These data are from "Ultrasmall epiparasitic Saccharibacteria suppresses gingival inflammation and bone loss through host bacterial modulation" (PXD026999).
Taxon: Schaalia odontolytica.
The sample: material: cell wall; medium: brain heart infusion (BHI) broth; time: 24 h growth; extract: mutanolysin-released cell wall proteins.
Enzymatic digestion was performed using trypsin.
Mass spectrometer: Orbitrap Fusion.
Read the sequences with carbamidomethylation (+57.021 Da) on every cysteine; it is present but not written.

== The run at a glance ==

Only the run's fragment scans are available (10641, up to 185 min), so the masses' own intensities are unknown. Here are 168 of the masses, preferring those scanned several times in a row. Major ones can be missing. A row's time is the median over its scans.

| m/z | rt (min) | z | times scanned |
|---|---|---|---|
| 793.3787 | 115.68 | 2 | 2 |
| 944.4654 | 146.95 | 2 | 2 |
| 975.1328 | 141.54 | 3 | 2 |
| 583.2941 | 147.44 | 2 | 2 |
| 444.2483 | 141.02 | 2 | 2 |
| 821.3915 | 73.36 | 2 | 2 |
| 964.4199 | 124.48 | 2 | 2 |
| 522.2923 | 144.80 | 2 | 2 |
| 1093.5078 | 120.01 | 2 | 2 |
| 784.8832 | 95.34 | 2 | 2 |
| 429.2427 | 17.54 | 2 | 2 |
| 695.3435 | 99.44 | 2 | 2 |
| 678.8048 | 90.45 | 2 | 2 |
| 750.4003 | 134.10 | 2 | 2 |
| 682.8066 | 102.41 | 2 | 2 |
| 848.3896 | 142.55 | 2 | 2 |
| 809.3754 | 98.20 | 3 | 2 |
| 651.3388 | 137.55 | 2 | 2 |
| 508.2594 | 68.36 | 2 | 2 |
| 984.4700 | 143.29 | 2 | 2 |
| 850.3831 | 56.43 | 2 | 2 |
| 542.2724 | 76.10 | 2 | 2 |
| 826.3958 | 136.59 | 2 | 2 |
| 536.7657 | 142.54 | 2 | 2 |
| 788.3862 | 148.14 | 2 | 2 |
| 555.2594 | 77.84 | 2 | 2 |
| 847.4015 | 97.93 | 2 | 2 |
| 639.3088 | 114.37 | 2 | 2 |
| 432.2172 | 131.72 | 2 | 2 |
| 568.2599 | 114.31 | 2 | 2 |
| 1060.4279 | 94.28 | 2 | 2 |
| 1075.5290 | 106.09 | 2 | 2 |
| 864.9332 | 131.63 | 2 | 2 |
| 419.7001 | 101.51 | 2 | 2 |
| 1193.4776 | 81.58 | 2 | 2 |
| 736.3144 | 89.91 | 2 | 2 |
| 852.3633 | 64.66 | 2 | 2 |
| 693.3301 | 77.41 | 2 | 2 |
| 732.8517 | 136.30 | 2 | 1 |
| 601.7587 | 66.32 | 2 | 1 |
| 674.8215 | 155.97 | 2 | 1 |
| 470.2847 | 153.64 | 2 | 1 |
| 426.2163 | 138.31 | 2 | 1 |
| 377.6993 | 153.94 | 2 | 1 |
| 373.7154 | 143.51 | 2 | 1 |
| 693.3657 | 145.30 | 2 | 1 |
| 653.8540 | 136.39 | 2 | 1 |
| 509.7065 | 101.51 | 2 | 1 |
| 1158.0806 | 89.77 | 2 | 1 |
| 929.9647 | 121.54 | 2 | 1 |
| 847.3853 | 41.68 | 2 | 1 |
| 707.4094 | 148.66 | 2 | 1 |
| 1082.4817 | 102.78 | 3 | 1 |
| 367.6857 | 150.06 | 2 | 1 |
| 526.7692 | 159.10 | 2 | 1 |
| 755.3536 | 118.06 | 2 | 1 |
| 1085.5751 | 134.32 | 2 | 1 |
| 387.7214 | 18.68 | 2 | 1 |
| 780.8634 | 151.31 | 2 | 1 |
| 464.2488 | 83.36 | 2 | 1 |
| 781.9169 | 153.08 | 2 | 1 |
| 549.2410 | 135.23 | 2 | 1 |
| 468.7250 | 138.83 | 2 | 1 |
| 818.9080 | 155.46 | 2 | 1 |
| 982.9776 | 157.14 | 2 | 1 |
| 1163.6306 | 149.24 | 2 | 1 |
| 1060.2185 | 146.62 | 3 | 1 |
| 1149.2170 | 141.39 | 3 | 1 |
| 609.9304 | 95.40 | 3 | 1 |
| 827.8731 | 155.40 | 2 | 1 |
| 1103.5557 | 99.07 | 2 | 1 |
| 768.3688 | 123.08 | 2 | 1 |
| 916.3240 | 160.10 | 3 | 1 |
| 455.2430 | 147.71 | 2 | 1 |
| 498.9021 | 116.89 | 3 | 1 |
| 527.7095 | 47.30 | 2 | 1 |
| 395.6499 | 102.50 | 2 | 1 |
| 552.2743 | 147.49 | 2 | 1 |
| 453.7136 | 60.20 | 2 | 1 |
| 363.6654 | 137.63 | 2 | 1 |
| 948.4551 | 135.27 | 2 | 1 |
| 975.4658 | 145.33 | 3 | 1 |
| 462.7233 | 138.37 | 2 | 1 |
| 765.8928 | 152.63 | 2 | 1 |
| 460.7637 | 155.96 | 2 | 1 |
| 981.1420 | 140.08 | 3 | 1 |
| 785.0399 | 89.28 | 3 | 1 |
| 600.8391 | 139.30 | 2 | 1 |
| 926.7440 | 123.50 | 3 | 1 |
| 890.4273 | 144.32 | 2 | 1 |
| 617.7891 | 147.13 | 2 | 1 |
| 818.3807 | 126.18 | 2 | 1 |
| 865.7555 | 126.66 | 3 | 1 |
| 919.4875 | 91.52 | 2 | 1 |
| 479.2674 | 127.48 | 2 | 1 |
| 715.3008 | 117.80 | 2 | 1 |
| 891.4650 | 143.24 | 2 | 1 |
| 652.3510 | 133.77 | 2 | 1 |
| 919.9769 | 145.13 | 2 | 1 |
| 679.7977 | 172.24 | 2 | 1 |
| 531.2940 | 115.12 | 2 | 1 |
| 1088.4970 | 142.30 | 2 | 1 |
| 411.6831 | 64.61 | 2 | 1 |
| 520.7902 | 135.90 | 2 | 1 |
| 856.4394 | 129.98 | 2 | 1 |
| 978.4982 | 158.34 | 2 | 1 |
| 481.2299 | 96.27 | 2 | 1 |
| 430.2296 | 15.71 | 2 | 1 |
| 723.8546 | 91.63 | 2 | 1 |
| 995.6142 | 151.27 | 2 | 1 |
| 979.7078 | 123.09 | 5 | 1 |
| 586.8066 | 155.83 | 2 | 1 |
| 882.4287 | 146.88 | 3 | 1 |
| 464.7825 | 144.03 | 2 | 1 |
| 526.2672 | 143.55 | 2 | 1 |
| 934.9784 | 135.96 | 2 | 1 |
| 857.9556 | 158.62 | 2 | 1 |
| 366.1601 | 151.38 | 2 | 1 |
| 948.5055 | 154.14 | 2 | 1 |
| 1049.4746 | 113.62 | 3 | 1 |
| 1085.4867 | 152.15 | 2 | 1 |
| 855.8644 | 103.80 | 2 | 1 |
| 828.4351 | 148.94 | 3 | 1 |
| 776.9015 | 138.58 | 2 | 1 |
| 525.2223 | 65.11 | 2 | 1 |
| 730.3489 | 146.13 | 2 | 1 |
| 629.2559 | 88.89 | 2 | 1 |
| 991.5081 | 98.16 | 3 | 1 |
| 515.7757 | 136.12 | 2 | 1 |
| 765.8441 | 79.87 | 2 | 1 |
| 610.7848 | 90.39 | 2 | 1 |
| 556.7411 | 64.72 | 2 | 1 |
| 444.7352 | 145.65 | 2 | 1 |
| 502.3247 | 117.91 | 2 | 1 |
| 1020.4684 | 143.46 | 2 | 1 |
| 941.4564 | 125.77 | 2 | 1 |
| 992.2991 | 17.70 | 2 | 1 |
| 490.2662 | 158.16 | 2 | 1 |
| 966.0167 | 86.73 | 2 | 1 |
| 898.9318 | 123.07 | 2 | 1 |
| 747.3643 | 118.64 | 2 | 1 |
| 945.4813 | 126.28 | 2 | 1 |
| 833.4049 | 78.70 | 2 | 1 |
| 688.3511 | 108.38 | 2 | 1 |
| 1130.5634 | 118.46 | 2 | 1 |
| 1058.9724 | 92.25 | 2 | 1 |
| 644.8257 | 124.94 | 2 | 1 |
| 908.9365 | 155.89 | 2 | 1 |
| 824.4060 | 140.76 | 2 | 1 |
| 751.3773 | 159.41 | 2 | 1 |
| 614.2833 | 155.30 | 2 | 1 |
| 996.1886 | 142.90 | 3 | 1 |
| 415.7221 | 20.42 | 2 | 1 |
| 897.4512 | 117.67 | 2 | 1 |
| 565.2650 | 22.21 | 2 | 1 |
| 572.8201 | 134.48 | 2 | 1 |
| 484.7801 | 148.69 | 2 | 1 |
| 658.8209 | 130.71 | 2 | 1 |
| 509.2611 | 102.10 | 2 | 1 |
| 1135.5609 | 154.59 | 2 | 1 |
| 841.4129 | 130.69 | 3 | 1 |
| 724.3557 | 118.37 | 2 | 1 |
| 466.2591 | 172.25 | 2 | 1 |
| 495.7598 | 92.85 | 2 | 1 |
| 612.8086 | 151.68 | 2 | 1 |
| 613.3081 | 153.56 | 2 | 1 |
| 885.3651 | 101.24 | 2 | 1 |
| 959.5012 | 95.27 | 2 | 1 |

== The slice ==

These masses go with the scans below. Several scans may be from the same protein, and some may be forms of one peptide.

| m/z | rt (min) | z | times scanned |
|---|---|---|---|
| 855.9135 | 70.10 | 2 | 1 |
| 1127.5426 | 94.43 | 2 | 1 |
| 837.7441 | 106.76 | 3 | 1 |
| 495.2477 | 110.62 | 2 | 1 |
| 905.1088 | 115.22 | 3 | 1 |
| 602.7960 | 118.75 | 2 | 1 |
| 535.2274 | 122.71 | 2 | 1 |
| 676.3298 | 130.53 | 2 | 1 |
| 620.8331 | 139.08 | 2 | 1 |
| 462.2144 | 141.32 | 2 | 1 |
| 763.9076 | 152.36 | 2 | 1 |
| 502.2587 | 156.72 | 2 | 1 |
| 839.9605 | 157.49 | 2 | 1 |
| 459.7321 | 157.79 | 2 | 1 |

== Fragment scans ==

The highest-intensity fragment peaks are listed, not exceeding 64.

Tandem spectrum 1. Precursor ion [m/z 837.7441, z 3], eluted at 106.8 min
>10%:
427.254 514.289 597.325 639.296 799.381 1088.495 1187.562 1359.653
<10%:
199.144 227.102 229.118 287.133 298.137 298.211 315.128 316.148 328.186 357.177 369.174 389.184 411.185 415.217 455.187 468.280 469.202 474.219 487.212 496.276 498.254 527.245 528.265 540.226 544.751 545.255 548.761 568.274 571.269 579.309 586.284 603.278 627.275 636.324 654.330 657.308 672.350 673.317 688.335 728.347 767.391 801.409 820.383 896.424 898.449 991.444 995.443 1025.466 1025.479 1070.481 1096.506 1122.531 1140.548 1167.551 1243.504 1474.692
Peptide call: TTTPIPNNETAPEAAPSTIEEAAVS
Conf.: 0.60
Other possibilities: n/a
Source protein: ATPase (APY09_08215, A0A0V8RQR2), if the peptide is right
Fragment annotation: 514.289 b5, 1140.548 b11, 801.409 y8-18, 496.276 b5-18, 1122.531 b11-18

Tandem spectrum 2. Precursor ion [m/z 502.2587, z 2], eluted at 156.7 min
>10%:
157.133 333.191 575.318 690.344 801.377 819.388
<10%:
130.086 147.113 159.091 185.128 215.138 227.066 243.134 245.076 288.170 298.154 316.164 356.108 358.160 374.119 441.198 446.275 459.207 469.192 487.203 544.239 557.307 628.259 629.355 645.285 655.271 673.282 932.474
Peptide call: AIEDELWK
Conf.: 0.99
Other possibilities: n/a
Source protein: ATPase (APY09_08215, A0A0V8RQR2)
Fragment annotation: 147.113 y1, 333.191 y2, 446.275 y3, 575.318 y4, 690.344 y5, 819.388 y6, 932.474 y7, 185.128 b2, 130.086 y1-17, 316.164 y2-17, 557.307 y4-18, 801.377 y6-18, 157.133 a2, 215.138 internal IE-28, 227.066 internal ED-18, 243.134 internal IE, 245.076 internal ED, 356.108 internal EDE-18, 358.160 internal IED, 374.119 internal EDE, 487.203 internal IEDE, 544.239 internal DELW, 159.091 imm(W)

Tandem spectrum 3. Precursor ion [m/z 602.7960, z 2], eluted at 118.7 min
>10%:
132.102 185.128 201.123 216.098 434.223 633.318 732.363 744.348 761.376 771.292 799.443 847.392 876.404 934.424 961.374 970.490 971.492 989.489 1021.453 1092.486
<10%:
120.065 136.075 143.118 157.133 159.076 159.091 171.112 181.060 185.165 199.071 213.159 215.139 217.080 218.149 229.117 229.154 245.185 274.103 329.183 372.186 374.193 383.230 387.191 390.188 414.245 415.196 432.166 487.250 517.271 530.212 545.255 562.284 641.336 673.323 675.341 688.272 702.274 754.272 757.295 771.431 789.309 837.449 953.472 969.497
Peptide call: SQLDQAQSEAK
Conf.: 0.99
Other possibilities: n/a
Source protein: ATPase (APY09_08215, A0A0V8RQR2)
Fragment annotation: 218.149 y2, 434.223 y4, 562.284 y5, 633.318 y6, 761.376 y7, 876.404 y8, 989.489 y9, 216.098 b2, 329.183 b3, 201.123 y2-17, 545.255 y5-17, 744.348 y7-17, 372.186 y7-18(2+), 199.071 b2-17, 217.080 internal SE, 229.117 internal LD, 415.196 internal QAQS

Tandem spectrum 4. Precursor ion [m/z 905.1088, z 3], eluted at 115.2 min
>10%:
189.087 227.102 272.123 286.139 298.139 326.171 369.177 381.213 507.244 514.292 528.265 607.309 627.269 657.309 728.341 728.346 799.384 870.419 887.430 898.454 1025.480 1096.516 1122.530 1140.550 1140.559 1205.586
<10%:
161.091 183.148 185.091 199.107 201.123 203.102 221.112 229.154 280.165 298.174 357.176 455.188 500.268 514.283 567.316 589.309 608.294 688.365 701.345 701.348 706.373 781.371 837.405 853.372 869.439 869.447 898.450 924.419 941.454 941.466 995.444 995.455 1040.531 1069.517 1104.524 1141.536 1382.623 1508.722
Peptide call: TTTPIPNNETAPEAAPSTIEEAAVSTT
Conf.: 0.60
Other possibilities: n/a
Source protein: ATPase (APY09_08215, A0A0V8RQR2), if the peptide is right
Fragment annotation: 221.112 y2, 1205.586 y12, 203.102 b2, 514.283 b5, 1069.517 b10, 1140.550 b11, 1508.722 b15, 185.091 b2-18, 286.139 b3-18, 1122.530 b11-18

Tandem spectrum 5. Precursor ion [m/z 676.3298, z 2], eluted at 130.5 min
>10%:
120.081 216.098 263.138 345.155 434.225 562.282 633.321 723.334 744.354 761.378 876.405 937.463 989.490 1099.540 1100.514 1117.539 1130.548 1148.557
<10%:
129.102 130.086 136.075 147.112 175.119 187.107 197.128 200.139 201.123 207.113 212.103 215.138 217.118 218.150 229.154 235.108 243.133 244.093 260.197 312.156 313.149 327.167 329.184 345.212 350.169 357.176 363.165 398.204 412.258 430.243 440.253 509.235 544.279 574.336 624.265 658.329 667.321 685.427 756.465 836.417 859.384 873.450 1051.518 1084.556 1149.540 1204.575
Against scan 3, the neutral mass is about 147.07 Da heavier. Recurring here: that scan's y2, y4, y5, y6, y7, y8 and y9. Moved by the same mass: scan 3's b2 to 363.165 (b3 here).
Peptide call: FSQLDQAQSEAK
Conf.: 0.99
Other possibilities: n/a
Source protein: ATPase (APY09_08215, A0A0V8RQR2)
Fragment annotation: 147.112 y1, 218.150 y2, 434.225 y4, 562.282 y5, 633.321 y6, 761.378 y7, 876.405 y8, 989.490 y9, 1117.539 y10, 1204.575 y11, 235.108 b2, 363.165 b3, 129.102 y1-18, 130.086 y1-17, 200.139 y2-18, 201.123 y2-17, 329.184 y3-18, 744.354 y7-17, 859.384 y8-17, 1099.540 y10-18, 1100.514 y10-17, 345.155 b3-18, 207.113 a2, 667.321 precursor-18(2+), 216.098 internal SQ, 244.093 internal DQ, 357.176 internal QLD, 120.081 imm(F)

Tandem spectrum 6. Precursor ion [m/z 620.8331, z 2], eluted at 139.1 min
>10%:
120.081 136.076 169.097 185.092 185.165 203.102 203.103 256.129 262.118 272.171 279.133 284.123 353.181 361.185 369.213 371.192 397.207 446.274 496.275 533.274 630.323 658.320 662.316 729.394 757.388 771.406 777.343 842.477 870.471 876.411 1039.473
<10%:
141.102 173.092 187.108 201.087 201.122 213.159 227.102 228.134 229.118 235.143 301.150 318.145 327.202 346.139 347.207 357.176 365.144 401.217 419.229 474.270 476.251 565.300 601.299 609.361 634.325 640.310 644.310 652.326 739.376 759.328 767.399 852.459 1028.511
Peptide call: VIGGFPEGIPASP
Conf.: 0.99
Other possibilities: n/a
Source protein: ATPase (APY09_08215, A0A0V8RQR2)
Fragment annotation: 203.103 y2, 371.192 y4, 767.399 y8, 1028.511 y11, 213.159 b2, 327.202 b4, 474.270 b5, 757.388 b8, 870.471 b9, 185.092 y2-18, 256.129 y3-18, 353.181 y4-18, 652.326 y7-18, 739.376 b8-18, 852.459 b9-18, 185.165 a2, 446.274 a5, 729.394 a8, 842.477 a9, 228.134 internal IGG, 262.118 internal GGF, 284.123 internal PEG, 369.213 internal IPAS, 397.207 internal PEGI, 565.300 internal PEGIPA, 120.081 imm(F)

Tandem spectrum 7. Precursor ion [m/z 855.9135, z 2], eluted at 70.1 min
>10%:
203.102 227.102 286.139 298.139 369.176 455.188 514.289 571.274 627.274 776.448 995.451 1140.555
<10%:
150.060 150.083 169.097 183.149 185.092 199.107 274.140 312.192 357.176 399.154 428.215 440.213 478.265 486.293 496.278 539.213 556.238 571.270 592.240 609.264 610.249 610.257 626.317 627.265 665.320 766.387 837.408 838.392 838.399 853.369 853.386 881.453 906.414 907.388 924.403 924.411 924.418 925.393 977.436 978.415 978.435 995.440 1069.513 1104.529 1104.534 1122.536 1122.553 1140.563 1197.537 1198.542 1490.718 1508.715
Peptide call: TTTPIPNNETAPEAAPS
Conf.: 0.90
Other possibilities: n/a
Source protein: ATPase (APY09_08215, A0A0V8RQR2)
Fragment annotation: 274.140 y3, 571.270 y6, 1197.537 y12, 203.102 b2, 514.289 b5, 1069.513 b10, 1140.555 b11, 1508.715 b15, 185.092 b2-18, 286.139 b3-18, 496.278 b5-18, 1122.536 b11-18, 1490.718 b15-18, 486.293 a5, 298.139 internal APE, 312.192 internal TPI, 369.176 internal APEA, 455.188 internal PNNE, 556.238 internal PNNET, 627.274 internal PNNETA, 665.320 internal PIPNNE, 1198.542 y12 13C

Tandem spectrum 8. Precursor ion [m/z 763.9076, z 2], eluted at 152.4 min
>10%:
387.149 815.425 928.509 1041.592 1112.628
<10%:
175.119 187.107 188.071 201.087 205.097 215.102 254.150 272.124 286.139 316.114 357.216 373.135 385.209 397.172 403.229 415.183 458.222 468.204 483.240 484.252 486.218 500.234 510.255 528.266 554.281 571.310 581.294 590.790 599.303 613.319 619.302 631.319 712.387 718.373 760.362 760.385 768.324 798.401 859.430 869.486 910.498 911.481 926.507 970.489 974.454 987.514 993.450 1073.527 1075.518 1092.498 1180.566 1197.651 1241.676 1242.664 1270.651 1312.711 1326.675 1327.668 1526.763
Peptide call: VDAEAILPVTDIDR
Conf.: 0.99
Other possibilities: n/a
Source protein: ATPase (APY09_08215, A0A0V8RQR2)
Fragment annotation: 175.119 y1, 403.229 y3, 619.302 y5, 718.373 y6, 815.425 y7, 928.509 y8, 1041.592 y9, 1112.628 y10, 1241.676 y11, 1312.711 y12, 215.102 b2, 286.139 b3, 415.183 b4, 486.218 b5, 599.303 b6, 712.387 b7, 798.401 y7-17, 910.498 y8-18, 911.481 y8-17, 397.172 b4-18, 468.204 b5-18, 581.294 b6-18, 187.107 a2, 458.222 a5, 571.310 a6, 201.087 internal AE, 272.124 internal AEA, 316.114 internal DAE, 385.209 internal AEAI, 387.149 internal DAEA

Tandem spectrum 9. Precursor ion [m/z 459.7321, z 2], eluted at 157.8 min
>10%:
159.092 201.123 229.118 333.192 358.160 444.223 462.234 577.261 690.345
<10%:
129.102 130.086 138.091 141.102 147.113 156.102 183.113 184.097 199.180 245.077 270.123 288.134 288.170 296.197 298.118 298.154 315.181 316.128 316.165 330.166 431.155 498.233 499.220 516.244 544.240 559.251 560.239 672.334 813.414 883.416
Peptide call: DLLDEWK
Conf.: 0.99
Other possibilities: n/a
Source protein: ATPase (APY09_08215, A0A0V8RQR2)
Fragment annotation: 147.113 y1, 333.192 y2, 462.234 y3, 577.261 y4, 690.345 y5, 229.118 b2, 129.102 y1-18, 130.086 y1-17, 315.181 y2-18, 316.165 y2-17, 444.223 y3-18, 559.251 y4-18, 560.239 y4-17, 672.334 y5-18, 201.123 a2, 245.077 internal DE, 288.134 internal EW-28, 298.118 internal EW-18, 316.128 internal EW, 358.160 internal LDE, 431.155 internal DEW, 544.240 internal LDEW, 159.092 imm(W)

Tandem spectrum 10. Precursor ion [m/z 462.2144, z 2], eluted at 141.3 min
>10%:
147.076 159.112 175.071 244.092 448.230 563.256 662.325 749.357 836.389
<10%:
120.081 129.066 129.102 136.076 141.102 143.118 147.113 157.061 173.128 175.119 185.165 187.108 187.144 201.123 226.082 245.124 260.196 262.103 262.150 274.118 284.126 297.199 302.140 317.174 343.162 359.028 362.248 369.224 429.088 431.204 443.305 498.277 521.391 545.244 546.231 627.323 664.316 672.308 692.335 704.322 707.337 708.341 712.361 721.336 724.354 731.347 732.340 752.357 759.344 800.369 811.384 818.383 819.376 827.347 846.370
Peptide call: SSSVDWSR
Conf.: 0.99
Other possibilities: n/a
Source protein: ATPase (APY09_08215, A0A0V8RQR2)
Fragment annotation: 175.119 y1, 262.150 y2, 448.230 y3, 563.256 y4, 662.325 y5, 749.357 y6, 836.389 y7, 175.071 b2, 262.103 b3, 245.124 y2-17, 431.204 y3-17, 545.244 y4-18, 546.231 y4-17, 731.347 y6-18, 818.383 y7-18, 157.061 b2-18, 244.092 b3-18, 343.162 b4-18, 147.076 a2, 159.112 internal SV-28, 187.108 internal SV, 274.118 internal WS

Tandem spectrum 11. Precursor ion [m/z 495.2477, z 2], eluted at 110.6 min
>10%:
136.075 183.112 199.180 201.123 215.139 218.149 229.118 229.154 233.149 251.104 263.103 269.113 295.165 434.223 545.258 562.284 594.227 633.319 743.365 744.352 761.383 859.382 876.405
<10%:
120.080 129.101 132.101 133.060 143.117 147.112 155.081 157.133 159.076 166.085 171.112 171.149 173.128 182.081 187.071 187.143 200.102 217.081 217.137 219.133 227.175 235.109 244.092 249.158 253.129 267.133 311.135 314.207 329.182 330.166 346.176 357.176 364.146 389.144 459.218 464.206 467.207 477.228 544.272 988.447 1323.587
Relative to scan 3, this peptide measures about 215.10 Da lighter. Shared peaks include scan 3's y2, y4, y5, y6, y7 and y8.
Peptide call: LDQAQSEAK
Conf.: 0.99
Other possibilities: n/a
Source protein: ATPase (APY09_08215, A0A0V8RQR2)
Fragment annotation: 147.112 y1, 218.149 y2, 434.223 y4, 562.284 y5, 633.319 y6, 761.383 y7, 876.405 y8, 229.118 b2, 357.176 b3, 129.101 y1-18, 330.166 y3-17, 544.272 y5-18, 545.258 y5-17, 743.365 y7-18, 744.352 y7-17, 859.382 y8-17, 201.123 a2, 329.182 a3, 200.102 internal QA, 217.081 internal SE, 244.092 internal DQ

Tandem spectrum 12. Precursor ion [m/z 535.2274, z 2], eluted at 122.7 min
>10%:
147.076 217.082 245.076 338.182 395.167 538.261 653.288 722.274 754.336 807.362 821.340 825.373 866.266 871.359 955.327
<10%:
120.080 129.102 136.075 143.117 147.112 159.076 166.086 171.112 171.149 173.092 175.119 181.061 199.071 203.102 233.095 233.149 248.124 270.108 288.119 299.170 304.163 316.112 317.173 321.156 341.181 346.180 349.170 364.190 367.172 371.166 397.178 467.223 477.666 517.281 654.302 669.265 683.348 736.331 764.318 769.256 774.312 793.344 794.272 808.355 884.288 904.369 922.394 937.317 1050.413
Peptide call: DEATDAEYR
Conf.: 0.99
Other possibilities: n/a
Source protein: ATPase (APY09_08215, A0A0V8RQR2)
Fragment annotation: 175.119 y1, 338.182 y2, 467.223 y3, 538.261 y4, 653.288 y5, 754.336 y6, 825.373 y7, 245.076 b2, 316.112 b3, 321.156 y2-17, 736.331 y6-18, 807.362 y7-18, 217.082 a2, 288.119 a3, 173.092 internal AT, 136.075 imm(Y)

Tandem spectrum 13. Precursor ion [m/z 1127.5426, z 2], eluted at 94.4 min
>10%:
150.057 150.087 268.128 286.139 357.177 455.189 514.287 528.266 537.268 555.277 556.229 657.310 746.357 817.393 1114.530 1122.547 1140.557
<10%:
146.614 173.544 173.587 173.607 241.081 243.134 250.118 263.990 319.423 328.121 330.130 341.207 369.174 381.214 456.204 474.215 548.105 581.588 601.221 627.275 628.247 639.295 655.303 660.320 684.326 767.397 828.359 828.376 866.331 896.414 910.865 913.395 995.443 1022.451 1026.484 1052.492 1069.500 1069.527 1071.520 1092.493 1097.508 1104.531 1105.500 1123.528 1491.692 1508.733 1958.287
Compared with scan 7, this peptide measures about 543.26 Da heavier. Shared peaks include scan 7's b5, b10, b11 and b15. Shifted by that mass: that scan's y3 to 817.393 (y8 here), y6 to 1114.530 (y11 here).
Peptide call: TTTPIPNNETAPEAAPSTIEEA
Conf.: 0.60
Other possibilities: n/a
Source protein: ATPase (APY09_08215, A0A0V8RQR2), if the peptide is right
Fragment annotation: 746.357 y7, 817.393 y8, 1114.530 y11, 514.287 b5, 1069.527 b10, 1140.557 b11, 1508.733 b15, 330.130 y3-18, 286.139 b3-18, 1052.492 b10-17, 1122.547 b11-18, 1123.528 b11-17, 1491.692 b15-17, 243.134 internal IE, 357.177 internal APST, 455.189 internal PNNE, 528.266 internal PSTIE, 627.275 internal PNNETA, 657.310 internal PSTIEE

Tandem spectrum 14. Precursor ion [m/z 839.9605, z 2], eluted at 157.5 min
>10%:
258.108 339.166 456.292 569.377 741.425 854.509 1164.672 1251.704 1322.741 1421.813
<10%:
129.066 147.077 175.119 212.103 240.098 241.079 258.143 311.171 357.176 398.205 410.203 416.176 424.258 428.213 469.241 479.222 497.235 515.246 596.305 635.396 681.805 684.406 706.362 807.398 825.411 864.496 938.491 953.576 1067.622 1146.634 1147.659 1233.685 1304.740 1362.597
Peptide call: EQVASPNVIGDIPALR
Conf.: 0.99
Other possibilities: n/a
Source protein: ATPase (APY09_08215, A0A0V8RQR2)
Fragment annotation: 175.119 y1, 456.292 y4, 569.377 y5, 684.406 y6, 741.425 y7, 854.509 y8, 953.576 y9, 1067.622 y10, 1164.672 y11, 1251.704 y12, 1322.741 y13, 1421.813 y14, 258.108 b2, 357.176 b3, 428.213 b4, 515.246 b5, 825.411 b8, 938.491 b9, 1233.685 y12-18, 1304.740 y13-18, 240.098 b2-18, 241.079 b2-17, 339.166 b3-18, 410.203 b4-18, 497.235 b5-18, 807.398 b8-18, 212.103 internal PN, 258.143 internal VAS, 311.171 internal PNV, 398.205 internal SPNV, 424.258 internal PNVI, 596.305 internal PNVIGD

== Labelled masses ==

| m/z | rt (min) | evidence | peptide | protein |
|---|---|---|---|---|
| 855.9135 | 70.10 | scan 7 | TTTPIPNNETAPEAAPS | ATPase (A0A0V8RQR2) |
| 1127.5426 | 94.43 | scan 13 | TTTPIPNNETAPEAAPSTIEEA (uncertain) | ATPase (A0A0V8RQR2), if the peptide is right |
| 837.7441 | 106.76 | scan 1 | TTTPIPNNETAPEAAPSTIEEAAVS (uncertain) | ATPase (A0A0V8RQR2), if the peptide is right |
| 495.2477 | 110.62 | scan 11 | LDQAQSEAK | ATPase (A0A0V8RQR2) |
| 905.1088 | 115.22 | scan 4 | TTTPIPNNETAPEAAPSTIEEAAVSTT (uncertain) | ATPase (A0A0V8RQR2), if the peptide is right |
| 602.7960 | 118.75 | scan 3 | SQLDQAQSEAK | ATPase (A0A0V8RQR2) |
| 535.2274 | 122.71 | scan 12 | DEATDAEYR | ATPase (A0A0V8RQR2) |
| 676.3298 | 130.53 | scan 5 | FSQLDQAQSEAK | ATPase (A0A0V8RQR2) |
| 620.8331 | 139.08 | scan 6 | VIGGFPEGIPASP | ATPase (A0A0V8RQR2) |
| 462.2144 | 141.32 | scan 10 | SSSVDWSR | ATPase (A0A0V8RQR2) |
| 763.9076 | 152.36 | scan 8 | VDAEAILPVTDIDR | ATPase (A0A0V8RQR2) |
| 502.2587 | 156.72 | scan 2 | AIEDELWK | ATPase (A0A0V8RQR2) |
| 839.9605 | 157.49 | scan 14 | EQVASPNVIGDIPALR | ATPase (A0A0V8RQR2) |
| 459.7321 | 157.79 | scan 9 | DLLDEWK | ATPase (A0A0V8RQR2) |

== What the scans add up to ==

- Scans 2, 3, 5, 6, 7, 8, 9, 10, 11, 12 and 14: 11 peptides of ATPase (APY09_08215, A0A0V8RQR2). These scans cover residues 2-18, 58-70, 109-124, 185-191, 203-210, 227-238, 252-259, 304-312 and 323-336 of its 444 residues. Scans 1, 4 and 13 may belong here too.